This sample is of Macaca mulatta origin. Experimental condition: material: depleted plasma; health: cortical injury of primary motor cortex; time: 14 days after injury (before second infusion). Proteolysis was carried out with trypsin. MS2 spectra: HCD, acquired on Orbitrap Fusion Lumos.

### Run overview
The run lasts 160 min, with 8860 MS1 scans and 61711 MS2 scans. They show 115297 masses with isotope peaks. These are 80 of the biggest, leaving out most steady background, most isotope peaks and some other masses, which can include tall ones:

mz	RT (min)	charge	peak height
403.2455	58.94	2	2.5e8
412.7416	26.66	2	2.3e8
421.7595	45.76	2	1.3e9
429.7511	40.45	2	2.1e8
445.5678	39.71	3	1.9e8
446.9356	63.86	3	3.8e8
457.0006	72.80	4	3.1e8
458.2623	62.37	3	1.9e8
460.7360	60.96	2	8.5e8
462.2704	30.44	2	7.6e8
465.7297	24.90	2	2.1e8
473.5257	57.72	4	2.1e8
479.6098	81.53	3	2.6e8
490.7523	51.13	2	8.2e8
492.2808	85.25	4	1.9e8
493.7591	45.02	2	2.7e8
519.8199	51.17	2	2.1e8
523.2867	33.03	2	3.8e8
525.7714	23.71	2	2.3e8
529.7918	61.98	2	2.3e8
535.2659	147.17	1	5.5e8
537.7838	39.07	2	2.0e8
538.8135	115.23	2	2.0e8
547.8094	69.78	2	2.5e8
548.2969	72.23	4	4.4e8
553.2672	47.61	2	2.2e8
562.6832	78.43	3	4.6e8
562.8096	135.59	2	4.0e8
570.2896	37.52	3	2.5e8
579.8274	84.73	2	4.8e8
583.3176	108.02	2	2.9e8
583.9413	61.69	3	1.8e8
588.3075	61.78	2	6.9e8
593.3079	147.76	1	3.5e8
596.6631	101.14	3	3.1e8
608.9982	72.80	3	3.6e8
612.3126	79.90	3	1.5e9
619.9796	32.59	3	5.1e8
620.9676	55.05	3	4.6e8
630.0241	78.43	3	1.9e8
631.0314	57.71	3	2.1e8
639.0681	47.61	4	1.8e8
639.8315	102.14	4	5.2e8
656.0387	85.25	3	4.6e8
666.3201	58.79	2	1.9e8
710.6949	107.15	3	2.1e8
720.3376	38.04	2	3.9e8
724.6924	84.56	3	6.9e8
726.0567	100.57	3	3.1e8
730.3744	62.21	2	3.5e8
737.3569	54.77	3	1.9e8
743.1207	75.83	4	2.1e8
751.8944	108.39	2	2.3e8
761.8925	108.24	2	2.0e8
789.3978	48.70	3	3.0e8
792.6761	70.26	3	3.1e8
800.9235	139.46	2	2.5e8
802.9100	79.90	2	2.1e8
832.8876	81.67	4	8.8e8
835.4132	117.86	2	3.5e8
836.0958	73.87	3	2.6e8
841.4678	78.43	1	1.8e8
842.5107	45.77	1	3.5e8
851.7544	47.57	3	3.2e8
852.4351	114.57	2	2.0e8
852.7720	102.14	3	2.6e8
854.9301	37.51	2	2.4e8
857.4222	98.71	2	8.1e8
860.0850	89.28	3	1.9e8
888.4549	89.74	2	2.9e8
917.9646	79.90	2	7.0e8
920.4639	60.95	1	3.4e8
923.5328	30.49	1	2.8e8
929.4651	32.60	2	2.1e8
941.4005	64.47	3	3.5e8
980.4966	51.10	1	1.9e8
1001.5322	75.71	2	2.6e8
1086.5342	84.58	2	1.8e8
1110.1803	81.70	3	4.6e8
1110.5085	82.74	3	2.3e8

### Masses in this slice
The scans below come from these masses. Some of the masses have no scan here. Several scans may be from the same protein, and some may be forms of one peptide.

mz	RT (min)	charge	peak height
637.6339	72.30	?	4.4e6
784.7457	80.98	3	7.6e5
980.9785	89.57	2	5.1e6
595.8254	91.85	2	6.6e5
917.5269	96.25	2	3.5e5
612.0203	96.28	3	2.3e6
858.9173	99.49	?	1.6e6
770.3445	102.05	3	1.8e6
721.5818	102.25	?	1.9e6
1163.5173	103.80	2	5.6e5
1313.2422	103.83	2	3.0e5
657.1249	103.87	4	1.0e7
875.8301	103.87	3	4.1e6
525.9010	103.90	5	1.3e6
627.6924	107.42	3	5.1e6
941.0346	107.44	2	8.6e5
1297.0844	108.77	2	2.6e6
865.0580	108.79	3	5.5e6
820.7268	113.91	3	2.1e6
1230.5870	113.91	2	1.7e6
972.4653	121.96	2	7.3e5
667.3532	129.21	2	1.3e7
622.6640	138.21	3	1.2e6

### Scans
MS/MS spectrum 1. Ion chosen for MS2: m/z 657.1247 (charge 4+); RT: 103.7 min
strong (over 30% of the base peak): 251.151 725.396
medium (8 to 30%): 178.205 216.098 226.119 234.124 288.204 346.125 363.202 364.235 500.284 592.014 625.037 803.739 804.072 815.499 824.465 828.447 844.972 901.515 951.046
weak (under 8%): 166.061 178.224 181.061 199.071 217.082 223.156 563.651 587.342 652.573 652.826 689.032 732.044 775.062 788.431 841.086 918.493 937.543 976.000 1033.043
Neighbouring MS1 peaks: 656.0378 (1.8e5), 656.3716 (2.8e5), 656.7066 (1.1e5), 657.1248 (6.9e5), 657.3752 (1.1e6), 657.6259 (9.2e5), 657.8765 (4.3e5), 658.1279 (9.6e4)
Likeliest peptide: LHLEGNKLQELGKDLLVPQPDLR
Confidence: 90%
Matched peaks:
223.156,a2
226.119,internal PQ
251.151,b2
288.204,y2
363.202,y6(2+)
364.235,b3
500.284,y4
563.651,b15(3+)
725.396,y6
788.431,b14(2+)
824.465,y7
844.972,b15(2+)
901.515,b16(2+)
937.543,y8
951.046,b17(2+)

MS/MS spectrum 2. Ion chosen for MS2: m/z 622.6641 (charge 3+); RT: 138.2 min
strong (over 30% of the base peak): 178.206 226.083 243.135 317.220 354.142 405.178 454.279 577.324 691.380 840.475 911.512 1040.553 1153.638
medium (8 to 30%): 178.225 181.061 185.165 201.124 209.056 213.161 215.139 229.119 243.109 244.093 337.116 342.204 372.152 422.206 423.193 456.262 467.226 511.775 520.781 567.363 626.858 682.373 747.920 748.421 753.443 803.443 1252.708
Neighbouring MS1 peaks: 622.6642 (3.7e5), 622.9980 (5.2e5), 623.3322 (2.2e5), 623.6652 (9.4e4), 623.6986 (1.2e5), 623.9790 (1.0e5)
Likeliest peptide: ENQLEVLEASWLHGLK
Confidence: 99%
Matched peaks:
185.165,internal VL-CO
201.124,internal EV-CO
213.161,internal VL
215.139,internal LE-CO
226.083,b2-H2O
229.119,internal EV
243.109,internal NQ
243.135,internal LE
244.093,b2
317.220,y3
342.204,internal LEV
354.142,b3-H2O
372.152,b3
454.279,y4
456.262,y8(2+)
467.226,b4-H2O
511.775,y9-H2O(2+)
520.781,y9(2+)
567.363,y5
577.324,y10(2+)
626.858,y11(2+)
682.373,y12-H2O(2+)
691.380,y12(2+)
747.920,y13(2+)
748.421,y13(2+) M+1
753.443,y6
803.443,y14-NH3(2+)
840.475,y7
911.512,y8
1040.553,y9
1153.638,y10
1252.708,y11

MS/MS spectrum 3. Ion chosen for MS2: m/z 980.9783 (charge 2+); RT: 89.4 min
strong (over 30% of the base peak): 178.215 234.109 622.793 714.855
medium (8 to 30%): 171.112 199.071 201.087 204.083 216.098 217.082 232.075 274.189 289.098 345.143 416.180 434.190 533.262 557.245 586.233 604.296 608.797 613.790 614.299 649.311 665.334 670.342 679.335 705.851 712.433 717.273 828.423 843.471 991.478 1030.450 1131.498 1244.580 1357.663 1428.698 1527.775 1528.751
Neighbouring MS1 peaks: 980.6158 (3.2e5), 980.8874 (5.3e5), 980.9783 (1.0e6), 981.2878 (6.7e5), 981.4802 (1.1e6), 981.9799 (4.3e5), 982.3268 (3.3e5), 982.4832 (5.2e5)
Likeliest peptide: C[Carbamidomethyl]AGPEAMKGQTLLAVAESQ
Confidence: 99%
Matched peaks:
171.112,internal AV
201.087,internal EA
204.083,a2
216.098,y2-H2O
217.082,y2-NH3
232.075,b2
234.109,y2
289.098,b3
345.143,y3-H2O
416.180,y4-H2O
434.190,y4
533.262,y5
557.245,b11-H2O(2+)
586.233,b6
604.296,y6
613.790,b12-H2O(2+)
614.299,internal PEAMKG
622.793,b12(2+)
679.335,b13(2+)
705.851,b14-H2O(2+)
714.855,b14(2+)
717.273,b7
828.423,y16-NH3(2+)
1030.450,b10
1131.498,b11
1244.580,b12
1357.663,b13
1428.698,b14
1527.775,b15

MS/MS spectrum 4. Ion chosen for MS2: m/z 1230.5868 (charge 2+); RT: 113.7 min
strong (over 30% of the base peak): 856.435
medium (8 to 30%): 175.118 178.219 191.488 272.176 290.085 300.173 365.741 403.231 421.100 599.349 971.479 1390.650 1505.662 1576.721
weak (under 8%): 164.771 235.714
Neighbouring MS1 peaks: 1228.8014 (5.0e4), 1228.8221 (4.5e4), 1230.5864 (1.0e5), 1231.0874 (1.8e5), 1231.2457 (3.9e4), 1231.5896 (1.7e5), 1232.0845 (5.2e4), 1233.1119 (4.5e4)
Likeliest peptide: WLLSQQQADGSFQDPC[Carbamidomethyl]PVLDR
Confidence: 90%
Matched peaks:
175.118,y1
272.176,a2
300.173,b2
403.231,y3
599.349,y5
856.435,y7
971.479,y8
1390.650,y12
1505.662,y13
1576.721,y14

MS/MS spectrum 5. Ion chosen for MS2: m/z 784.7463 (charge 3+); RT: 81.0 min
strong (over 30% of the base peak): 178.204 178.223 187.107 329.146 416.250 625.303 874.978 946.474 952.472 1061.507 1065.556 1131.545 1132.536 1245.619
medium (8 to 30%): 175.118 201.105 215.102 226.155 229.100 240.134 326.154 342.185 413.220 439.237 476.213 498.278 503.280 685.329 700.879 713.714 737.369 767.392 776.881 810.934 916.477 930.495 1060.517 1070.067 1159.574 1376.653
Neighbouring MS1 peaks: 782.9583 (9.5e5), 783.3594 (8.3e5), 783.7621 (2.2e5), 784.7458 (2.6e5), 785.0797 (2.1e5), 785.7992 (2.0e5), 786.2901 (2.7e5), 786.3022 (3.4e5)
Likeliest peptide: N[Deamidated]VNFQKAINEKLGQYTSPTAK
Confidence: 85%
Lower-ranked matches: NVN[Deamidated]FQKAINEKLGQYTSPTAK (confidence 10%)
Same sequence; the site is what is uncertain.
Matched peaks for the first candidate:
187.107,a2
215.102,b2
329.146,b3
416.250,y4
476.213,b4
503.280,y5
700.879,b12(2+)
767.392,y7
810.934,y15(2+)
874.978,y16(2+)
930.495,y17-NH3(2+)
952.472,y9
1065.556,y10
1159.574,b10

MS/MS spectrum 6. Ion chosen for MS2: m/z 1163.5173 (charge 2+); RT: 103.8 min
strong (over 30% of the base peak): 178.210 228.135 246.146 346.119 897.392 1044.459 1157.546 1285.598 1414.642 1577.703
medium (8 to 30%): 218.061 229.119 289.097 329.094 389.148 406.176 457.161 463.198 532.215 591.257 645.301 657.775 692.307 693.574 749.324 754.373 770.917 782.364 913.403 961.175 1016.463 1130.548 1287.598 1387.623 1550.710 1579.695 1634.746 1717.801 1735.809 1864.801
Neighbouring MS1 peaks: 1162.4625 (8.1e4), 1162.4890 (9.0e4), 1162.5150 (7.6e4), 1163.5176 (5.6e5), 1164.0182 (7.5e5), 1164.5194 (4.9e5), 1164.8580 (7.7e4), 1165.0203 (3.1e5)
Likeliest peptide: AAC[Carbamidomethyl]TQLHDFLQEYGTQGC[Carbamidomethyl]QV
Confidence: 99%
Matched peaks:
218.061,internal GC[Carbamidomethyl]
228.135,y2-H2O
229.119,y2-NH3
246.146,y2
289.097,internal C[Carbamidomethyl]Q
346.119,internal QGC[Carbamidomethyl]
389.148,y3-NH3
406.176,y3
463.198,y4
532.215,b5
591.257,y5
645.301,b6
692.307,y6
749.324,y7
754.373,a7
782.364,b7
897.392,b8
1016.463,a9
1044.459,b9
1157.546,b10
1285.598,b11
1414.642,b12
1577.703,b13
1634.746,b14

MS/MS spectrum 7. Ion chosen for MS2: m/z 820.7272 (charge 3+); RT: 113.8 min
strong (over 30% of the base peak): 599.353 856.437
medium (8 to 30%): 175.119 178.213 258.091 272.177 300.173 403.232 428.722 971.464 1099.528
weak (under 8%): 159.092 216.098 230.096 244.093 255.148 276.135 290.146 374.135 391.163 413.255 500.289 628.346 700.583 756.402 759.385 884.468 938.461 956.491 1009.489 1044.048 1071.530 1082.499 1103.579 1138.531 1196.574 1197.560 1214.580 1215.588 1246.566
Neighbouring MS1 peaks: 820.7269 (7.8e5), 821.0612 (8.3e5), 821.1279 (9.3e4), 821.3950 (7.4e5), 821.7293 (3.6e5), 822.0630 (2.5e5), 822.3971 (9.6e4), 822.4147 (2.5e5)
Same neutral mass as scan 4, at another charge and at about the same time. Recurring here: scan 4's b2, y1, y3, y5, y7 and y8.
Likeliest peptide: WLLSQQQADGSFQDPC[Carbamidomethyl]PVLDR
Confidence: 99%
Matched peaks:
159.092,W immonium
175.119,y1
216.098,internal SQ
230.096,internal PC[Carbamidomethyl]-CO
244.093,internal QD
258.091,internal PC[Carbamidomethyl]
272.177,a2
276.135,internal FQ
290.146,y2
300.173,b2
391.163,internal FQD
403.232,y3
413.255,b3
428.722,y7(2+)
500.289,b4
599.353,y5
628.346,b5
756.402,b6
759.385,y6
856.437,y7
884.468,b7
971.464,y8
1082.499,y9-NH3
1099.528,y9
1196.574,b11-H2O
1197.560,b11-NH3
1214.580,b11
1215.588,b11 M+1

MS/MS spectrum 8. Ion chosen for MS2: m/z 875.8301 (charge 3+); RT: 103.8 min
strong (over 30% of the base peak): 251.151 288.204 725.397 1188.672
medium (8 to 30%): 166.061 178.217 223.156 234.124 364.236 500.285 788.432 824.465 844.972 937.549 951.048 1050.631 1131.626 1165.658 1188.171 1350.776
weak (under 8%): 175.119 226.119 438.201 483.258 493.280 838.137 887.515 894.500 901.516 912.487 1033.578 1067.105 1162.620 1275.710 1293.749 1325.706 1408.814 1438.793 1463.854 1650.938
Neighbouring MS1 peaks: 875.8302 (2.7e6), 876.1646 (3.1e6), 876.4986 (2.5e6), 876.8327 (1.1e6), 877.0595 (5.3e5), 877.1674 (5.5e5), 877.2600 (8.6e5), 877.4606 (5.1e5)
Same neutral mass as scan 1, in a different charge state and at about the same time. Recurring here: that scan's b15(2+), b16(2+), b17(2+), y2, y4, y6, y7 and y8.
Likeliest peptide: LHLEGNKLQELGKDLLVPQPDLR
Confidence: 99%
Matched peaks:
175.119,y1
223.156,a2
226.119,internal PQ
251.151,b2
288.204,y2
364.236,b3
438.201,internal PQPD
483.258,y4-NH3
493.280,b4
500.285,y4
725.397,y6
788.432,b14(2+)
824.465,y7
838.137,y22(3+)
844.972,b15(2+)
887.515,b8-H2O
901.516,b16(2+)
937.549,y8
951.048,b17(2+)
1033.578,b9
1050.631,y9
1067.105,y19(2+)
1131.626,y20(2+)
1162.620,b10
1165.658,y10
1188.171,y21(2+)
1188.672,y21(2+) M+1
1275.710,b11
1293.749,y11
1350.776,y12
1463.854,y13

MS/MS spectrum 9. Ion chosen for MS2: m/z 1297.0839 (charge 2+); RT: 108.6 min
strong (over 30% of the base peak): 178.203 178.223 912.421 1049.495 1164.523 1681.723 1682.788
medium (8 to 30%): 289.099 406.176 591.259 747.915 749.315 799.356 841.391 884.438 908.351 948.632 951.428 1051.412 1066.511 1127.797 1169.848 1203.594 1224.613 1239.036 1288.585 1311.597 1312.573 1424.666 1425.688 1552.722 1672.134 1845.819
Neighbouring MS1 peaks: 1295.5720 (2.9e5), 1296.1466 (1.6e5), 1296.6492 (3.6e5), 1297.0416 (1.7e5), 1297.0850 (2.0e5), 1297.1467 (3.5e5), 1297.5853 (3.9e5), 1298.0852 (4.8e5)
Against scan 6, the neutral mass is about 267.13 Da heavier. The peaks in common include that scan's y3, y5 and y7. Moved by the same mass: scan 6's b5 to 799.356 (b7 here), b6 to 912.421 (b8 here), b7 to 1049.495 (b9 here), b8 to 1164.523 (b10 here), b9 to 1311.597 (b11 here).
Likeliest peptide: [Gln->pyro-Glu]-QRAAC[Carbamidomethyl]TQLHDFLQEYGTQGC[Carbamidomethyl]QV
Confidence: 99%
Matched peaks:
289.099,internal C[Carbamidomethyl]Q
406.176,y3
591.259,y5
749.315,y7
799.356,b7
841.391,b14(2+)
884.438,a8
912.421,b8
951.428,b16(2+)
1049.495,b9
1164.523,b10
1288.585,parent-NH3(2+)
1311.597,b11
1424.666,b12
1552.722,b13
1681.723,y14

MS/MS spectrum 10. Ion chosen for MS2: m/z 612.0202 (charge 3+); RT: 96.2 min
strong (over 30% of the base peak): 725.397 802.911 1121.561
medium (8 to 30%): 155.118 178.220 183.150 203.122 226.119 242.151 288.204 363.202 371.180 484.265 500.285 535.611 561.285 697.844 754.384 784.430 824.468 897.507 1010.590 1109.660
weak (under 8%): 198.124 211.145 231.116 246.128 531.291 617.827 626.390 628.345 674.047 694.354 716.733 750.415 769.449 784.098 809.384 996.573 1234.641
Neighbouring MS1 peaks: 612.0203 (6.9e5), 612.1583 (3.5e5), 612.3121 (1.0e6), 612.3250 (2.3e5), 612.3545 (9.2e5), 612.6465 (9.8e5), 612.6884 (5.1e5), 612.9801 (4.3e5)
Relative to scan 8, the neutral mass is about 791.43 Da lighter. Shared peaks include that scan's y2, y4, y6 and y7. Shifted by that mass: that scan's b9 to 242.151 (b2 here).
Likeliest peptide: LQELGKDLLVPQPDLR
Confidence: 99%
Matched peaks:
198.124,internal PQ-CO
226.119,internal PQ
242.151,b2
288.204,y2
363.202,y6(2+)
500.285,y4
628.345,y5
725.397,y6
784.430,b7
824.468,y7
897.507,b8
1010.590,b9
1109.660,b10
Apparently also in the isolation window: VMPIC[Carbamidomethyl]LPSKDYAEVGR [z=3] - b2 231.116, y5 531.291, y6 694.354, y7 809.384, y10 1121.561, y11 1234.641

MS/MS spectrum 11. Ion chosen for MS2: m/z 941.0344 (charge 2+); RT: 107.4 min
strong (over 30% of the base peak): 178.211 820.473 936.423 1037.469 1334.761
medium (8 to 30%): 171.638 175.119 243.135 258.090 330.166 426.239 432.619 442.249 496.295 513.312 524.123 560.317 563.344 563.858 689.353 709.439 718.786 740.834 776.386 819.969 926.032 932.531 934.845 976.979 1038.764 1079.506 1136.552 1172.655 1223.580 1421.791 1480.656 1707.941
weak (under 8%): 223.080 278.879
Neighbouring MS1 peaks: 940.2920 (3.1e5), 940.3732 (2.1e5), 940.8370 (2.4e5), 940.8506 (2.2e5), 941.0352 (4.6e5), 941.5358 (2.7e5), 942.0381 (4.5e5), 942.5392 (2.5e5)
Likeliest peptide: LESLSPEFLRPVPQLR
Confidence: 90%
Matched peaks:
175.119,y1
243.135,b2
330.166,b3
496.295,y4-NH3
513.312,y4
563.344,y9(2+)
709.439,y6
819.969,y14(2+)
820.473,y14(2+) M+1
932.531,parent-NH3(2+)
1334.761,y11-NH3
1421.791,y12-NH3

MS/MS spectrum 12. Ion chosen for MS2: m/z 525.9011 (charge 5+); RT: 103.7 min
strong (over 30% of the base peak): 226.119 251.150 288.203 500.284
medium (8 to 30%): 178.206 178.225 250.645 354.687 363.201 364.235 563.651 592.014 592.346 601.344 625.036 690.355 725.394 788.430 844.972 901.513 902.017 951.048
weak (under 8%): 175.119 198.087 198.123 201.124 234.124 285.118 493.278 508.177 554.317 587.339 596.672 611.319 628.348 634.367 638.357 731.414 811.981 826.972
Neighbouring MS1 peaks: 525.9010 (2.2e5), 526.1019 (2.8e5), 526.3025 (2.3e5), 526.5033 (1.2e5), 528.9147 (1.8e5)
The same neutral mass as scan 1, at another charge and at about the same time. Recurring here: scan 1's b15(2+), b15(3+), b16(2+), b17(2+), y2, y4, y6 and y6(2+).
Likeliest peptide: LHLEGNKLQELGKDLLVPQPDLR
Confidence: 99%
Matched peaks:
175.119,y1
198.123,internal PQ-CO
226.119,internal PQ
250.645,y4(2+)
251.150,b2
288.203,y2
354.687,y6-NH3(2+)
363.201,y6(2+)
364.235,b3
493.278,b4
500.284,y4
563.651,b15(3+)
601.344,b16(3+)
611.319,y5-NH3
628.348,y5
634.367,b17(3+)
638.357,b11(2+)
725.394,y6
788.430,b14(2+)
844.972,b15(2+)
901.513,b16(2+)
902.017,b16(2+) M+1
951.048,b17(2+)

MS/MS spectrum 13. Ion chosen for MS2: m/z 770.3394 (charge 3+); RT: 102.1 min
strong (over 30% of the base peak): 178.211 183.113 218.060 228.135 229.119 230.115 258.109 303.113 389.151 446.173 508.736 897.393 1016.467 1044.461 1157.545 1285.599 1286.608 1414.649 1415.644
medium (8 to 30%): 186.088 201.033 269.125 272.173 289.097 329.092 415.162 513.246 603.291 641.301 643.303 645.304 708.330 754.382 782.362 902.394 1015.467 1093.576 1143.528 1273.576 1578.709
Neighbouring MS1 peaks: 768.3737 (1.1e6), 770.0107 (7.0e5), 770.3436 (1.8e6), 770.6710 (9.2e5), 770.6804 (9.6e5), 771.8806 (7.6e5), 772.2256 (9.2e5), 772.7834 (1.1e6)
Likeliest peptide: AAC[Carbamidomethyl]TQLHDFLQEYGTQGC[Carbamidomethyl]Q[Ammonia-loss]V
Confidence: 35%
Lower-ranked matches: AAC[Carbamidomethyl]TQLHDFLQEYGTQ[Ammonia-loss]GC[Carbamidomethyl]QV (confidence 30%)
Same sequence; the site is what is uncertain.
Matched peaks for the first candidate:
186.088,internal QG
218.060,internal GC[Carbamidomethyl]
229.119,y2
230.115,internal TQ
258.109,internal QE
303.113,b3
329.092,internal GC[Carbamidomethyl]Q[Ammonia-loss]
389.151,y3
446.173,y4
513.246,internal LHDF
643.303,b11(2+)
645.304,b6
782.362,b7
897.393,b8
1016.467,a9
1044.461,b9
1157.545,b10
1285.599,b11
1286.608,b11 M+1
1414.649,b12
1415.644,b12 M+1

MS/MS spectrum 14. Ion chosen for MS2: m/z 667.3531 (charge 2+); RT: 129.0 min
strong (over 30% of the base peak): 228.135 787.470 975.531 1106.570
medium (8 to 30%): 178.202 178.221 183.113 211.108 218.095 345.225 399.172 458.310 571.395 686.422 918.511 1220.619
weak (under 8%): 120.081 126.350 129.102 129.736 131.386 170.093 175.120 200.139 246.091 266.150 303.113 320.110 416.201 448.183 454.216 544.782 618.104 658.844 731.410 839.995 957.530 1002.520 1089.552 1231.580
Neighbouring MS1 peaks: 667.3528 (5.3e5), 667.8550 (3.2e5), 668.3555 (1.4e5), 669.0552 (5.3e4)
Likeliest peptide: LNMGMTDLLGLR
Confidence: 99%
Matched peaks:
175.120,y1
200.139,a2
211.108,b2-NH3
218.095,internal NM-CO
228.135,b2
246.091,internal NM
303.113,internal NMG
320.110,internal MGM
345.225,y3
399.172,b4-NH3
416.201,b4
458.310,y4
544.782,y10-H2O(2+)
571.395,y5
658.844,parent-NH3(2+)
686.422,y6
787.470,y7
918.511,y8
957.530,y9-H2O
975.531,y9
1089.552,y10-NH3
1106.570,y10
1220.619,y11

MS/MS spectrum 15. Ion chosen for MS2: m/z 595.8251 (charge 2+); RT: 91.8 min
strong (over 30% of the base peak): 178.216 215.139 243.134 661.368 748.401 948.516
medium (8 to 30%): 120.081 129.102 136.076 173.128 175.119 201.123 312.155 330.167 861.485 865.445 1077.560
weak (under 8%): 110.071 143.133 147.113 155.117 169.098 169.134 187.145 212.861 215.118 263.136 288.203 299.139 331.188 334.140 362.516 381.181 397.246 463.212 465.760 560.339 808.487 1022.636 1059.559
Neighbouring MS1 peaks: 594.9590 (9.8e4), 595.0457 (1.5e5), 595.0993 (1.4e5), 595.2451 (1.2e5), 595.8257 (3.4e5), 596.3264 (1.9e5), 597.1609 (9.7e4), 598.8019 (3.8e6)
Relative to scan 11, this peptide measures about 690.42 Da lighter. Recurring here: that scan's b2, b3 and y1.
Likeliest peptide: LESLSPEFLR
Confidence: 99%
Matched peaks:
120.081,F immonium
173.128,internal SL-CO
175.119,y1
201.123,internal SL
215.139,a2
243.134,b2
288.203,y2
312.155,b3-H2O
330.167,b3
331.188,y5(2+)
465.760,y8-H2O(2+)
661.368,y5
748.401,y6
861.485,y7
948.516,y8
1077.560,y9

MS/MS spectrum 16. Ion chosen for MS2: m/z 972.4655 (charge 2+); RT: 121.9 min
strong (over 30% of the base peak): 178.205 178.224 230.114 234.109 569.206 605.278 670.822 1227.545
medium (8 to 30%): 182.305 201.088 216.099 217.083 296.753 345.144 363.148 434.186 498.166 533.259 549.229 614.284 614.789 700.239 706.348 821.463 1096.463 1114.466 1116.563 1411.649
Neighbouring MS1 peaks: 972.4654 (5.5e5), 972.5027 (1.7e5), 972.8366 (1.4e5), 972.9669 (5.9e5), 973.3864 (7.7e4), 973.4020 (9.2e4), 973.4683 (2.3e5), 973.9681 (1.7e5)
Against scan 3, the neutral mass is about 17.03 Da lighter. Recurring here: scan 3's y2, y4 and y5. Moved by the same mass, divided by the ion's charge: scan 3's b6 to 569.206, b7 to 700.239, b11 to 1114.466, b12 to 1227.545, b12(2+) to 614.284.
Likeliest peptide: C[Pyro-carbamidomethyl]AGPEAMKGQTLLAVAESQ
Confidence: 70%
Matched peaks:
201.088,internal EA
216.099,y2-H2O
217.083,y2-NH3
230.114,internal QT
234.109,y2
345.144,y3-H2O
363.148,y3
434.186,y4
498.166,b5
533.259,y5
549.229,b11-NH3(2+)
569.206,b6
605.278,b12-H2O(2+)
614.284,b12(2+)
614.789,b12(2+) M+1
670.822,b13(2+)
700.239,b7
706.348,b14(2+)
1096.463,b11-H2O
1114.466,b11
1227.545,b12
1411.649,b14

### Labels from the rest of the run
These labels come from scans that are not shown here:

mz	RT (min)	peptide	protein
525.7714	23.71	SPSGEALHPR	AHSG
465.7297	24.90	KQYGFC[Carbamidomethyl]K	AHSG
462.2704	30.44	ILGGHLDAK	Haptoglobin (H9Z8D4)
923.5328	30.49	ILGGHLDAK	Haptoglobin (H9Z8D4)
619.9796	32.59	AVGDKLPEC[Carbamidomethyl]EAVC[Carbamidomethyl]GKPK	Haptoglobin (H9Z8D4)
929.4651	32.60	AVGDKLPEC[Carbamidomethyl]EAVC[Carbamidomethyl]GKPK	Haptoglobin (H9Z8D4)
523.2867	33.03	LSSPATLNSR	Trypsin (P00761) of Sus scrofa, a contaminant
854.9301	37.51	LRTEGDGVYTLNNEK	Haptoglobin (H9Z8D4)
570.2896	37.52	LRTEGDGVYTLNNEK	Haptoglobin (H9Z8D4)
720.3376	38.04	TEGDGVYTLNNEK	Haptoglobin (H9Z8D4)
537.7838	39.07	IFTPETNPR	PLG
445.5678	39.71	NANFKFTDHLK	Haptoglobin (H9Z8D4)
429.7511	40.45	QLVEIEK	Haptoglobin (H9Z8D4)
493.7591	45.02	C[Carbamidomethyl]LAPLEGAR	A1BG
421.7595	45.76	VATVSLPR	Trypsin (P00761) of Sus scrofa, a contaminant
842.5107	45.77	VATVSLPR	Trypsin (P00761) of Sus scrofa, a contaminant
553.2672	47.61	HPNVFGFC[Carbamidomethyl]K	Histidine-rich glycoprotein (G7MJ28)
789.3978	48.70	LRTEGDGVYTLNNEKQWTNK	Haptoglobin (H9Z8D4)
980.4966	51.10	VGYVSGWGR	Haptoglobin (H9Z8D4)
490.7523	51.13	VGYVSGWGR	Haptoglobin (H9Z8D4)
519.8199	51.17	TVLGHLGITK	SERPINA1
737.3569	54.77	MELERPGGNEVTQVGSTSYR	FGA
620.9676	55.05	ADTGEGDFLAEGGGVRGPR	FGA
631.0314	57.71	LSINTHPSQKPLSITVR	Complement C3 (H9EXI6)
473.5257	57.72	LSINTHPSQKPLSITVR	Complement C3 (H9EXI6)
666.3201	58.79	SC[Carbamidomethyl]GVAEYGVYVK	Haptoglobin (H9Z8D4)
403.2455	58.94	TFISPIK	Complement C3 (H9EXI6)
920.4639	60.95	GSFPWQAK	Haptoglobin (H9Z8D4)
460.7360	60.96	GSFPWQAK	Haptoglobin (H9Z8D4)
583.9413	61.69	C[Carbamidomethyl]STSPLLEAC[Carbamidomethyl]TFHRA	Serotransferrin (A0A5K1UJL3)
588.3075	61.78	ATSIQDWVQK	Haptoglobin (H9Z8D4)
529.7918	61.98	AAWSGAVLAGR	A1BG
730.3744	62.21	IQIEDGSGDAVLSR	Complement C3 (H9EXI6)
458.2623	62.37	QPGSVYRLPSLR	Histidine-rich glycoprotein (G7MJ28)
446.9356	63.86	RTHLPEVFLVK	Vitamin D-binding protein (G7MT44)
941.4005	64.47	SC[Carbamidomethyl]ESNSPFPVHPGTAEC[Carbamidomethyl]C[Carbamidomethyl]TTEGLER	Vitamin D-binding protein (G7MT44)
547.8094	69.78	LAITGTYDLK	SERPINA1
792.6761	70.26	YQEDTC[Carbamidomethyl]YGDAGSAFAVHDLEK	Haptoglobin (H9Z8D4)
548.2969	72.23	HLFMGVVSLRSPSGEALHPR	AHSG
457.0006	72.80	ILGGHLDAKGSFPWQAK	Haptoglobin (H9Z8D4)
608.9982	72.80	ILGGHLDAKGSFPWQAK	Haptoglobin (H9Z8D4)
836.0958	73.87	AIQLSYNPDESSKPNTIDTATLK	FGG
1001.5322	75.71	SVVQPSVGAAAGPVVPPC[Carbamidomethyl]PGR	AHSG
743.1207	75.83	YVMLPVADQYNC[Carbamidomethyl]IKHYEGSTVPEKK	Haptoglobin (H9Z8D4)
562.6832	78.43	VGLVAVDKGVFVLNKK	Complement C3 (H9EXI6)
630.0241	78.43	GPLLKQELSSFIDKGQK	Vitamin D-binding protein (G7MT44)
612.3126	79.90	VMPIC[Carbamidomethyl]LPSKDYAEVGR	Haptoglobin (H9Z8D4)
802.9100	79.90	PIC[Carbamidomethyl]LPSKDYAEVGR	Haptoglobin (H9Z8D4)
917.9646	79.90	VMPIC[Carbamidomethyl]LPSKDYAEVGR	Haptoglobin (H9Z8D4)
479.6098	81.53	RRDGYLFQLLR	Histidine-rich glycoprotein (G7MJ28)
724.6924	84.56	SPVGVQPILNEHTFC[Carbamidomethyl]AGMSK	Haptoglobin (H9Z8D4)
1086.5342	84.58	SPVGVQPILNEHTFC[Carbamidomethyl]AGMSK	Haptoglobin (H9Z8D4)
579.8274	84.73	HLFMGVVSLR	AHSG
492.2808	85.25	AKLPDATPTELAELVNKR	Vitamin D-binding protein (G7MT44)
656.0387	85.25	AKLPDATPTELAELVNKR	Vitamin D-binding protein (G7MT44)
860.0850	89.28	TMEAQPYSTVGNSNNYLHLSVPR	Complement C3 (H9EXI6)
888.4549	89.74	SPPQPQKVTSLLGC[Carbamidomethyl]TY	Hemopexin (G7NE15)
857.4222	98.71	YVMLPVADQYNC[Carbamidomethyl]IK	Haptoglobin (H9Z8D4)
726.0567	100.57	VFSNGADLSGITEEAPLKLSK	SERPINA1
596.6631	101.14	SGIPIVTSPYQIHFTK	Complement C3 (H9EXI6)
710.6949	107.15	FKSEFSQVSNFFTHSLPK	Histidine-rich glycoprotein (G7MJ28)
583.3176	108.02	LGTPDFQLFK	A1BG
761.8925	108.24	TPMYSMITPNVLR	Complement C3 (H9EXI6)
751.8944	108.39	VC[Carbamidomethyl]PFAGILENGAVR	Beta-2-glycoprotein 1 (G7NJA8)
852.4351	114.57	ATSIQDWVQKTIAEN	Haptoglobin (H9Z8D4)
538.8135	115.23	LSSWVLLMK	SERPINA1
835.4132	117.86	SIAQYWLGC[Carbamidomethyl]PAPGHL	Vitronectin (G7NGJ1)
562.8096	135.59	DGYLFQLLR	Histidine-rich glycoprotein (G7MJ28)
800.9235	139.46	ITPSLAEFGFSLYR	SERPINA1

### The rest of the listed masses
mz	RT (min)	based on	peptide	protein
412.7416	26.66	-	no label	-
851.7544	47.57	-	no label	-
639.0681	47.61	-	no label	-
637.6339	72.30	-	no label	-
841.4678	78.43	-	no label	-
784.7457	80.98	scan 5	N[Deamidated]VNFQKAINEKLGQYTSPTAK (site uncertain)	a variant or close relative of C4B
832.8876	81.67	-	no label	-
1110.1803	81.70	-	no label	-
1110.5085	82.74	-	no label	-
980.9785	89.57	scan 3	C[Carbamidomethyl]AGPEAMKGQTLLAVAESQ	LRG1
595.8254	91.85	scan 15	LESLSPEFLR	LRG1
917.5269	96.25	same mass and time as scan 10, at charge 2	LQELGKDLLVPQPDLR	LRG1
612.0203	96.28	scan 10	LQELGKDLLVPQPDLR	LRG1
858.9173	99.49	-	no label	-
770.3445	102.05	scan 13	AAC[Carbamidomethyl]TQLHDFLQEYGTQGC[Carbamidomethyl]Q[Ammonia-loss]V (only a guess)	a variant or close relative of C4B, if the peptide is right
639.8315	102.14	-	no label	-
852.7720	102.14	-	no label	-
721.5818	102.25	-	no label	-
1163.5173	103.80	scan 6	AAC[Carbamidomethyl]TQLHDFLQEYGTQGC[Carbamidomethyl]QV	a variant or close relative of C4B
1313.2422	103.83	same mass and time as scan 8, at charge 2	LHLEGNKLQELGKDLLVPQPDLR	LRG1
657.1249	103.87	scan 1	LHLEGNKLQELGKDLLVPQPDLR	LRG1
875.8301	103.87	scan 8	LHLEGNKLQELGKDLLVPQPDLR	LRG1
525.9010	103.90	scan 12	LHLEGNKLQELGKDLLVPQPDLR	LRG1
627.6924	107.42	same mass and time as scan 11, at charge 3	LESLSPEFLRPVPQLR	LRG1
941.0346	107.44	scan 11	LESLSPEFLRPVPQLR	LRG1
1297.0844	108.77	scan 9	[Gln->pyro-Glu]-QRAAC[Carbamidomethyl]TQLHDFLQEYGTQGC[Carbamidomethyl]QV	a variant or close relative of C4B
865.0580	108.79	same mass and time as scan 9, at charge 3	[Gln->pyro-Glu]-QRAAC[Carbamidomethyl]TQLHDFLQEYGTQGC[Carbamidomethyl]QV	a variant or close relative of C4B
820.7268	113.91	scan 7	WLLSQQQADGSFQDPC[Carbamidomethyl]PVLDR	a variant or close relative of C4B
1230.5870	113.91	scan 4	WLLSQQQADGSFQDPC[Carbamidomethyl]PVLDR	a variant or close relative of C4B
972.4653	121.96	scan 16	C[Pyro-carbamidomethyl]AGPEAMKGQTLLAVAESQ (uncertain)	LRG1, if the peptide is right
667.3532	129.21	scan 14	LNMGMTDLLGLR	a variant or close relative of C4B
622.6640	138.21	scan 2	ENQLEVLEASWLHGLK	LRG1
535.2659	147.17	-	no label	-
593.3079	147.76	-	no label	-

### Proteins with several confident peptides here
- Scans 1, 2, 3, 8, 10, 11, 12 and 15: 6 peptides of Leucine rich alpha-2-glycoprotein 1 (LRG1, F7HCV8). These scans cover residues 140-155, 185-200, 253-275 and 365-383 of its 383 residues. Scan 16 may belong here too.
- Scans 4, 5, 6, 7, 9 and 14: 5 peptides of Complement C4-B preproprotein (C4B, H9YW54) or of its close relatives. Scan 13 may belong here too.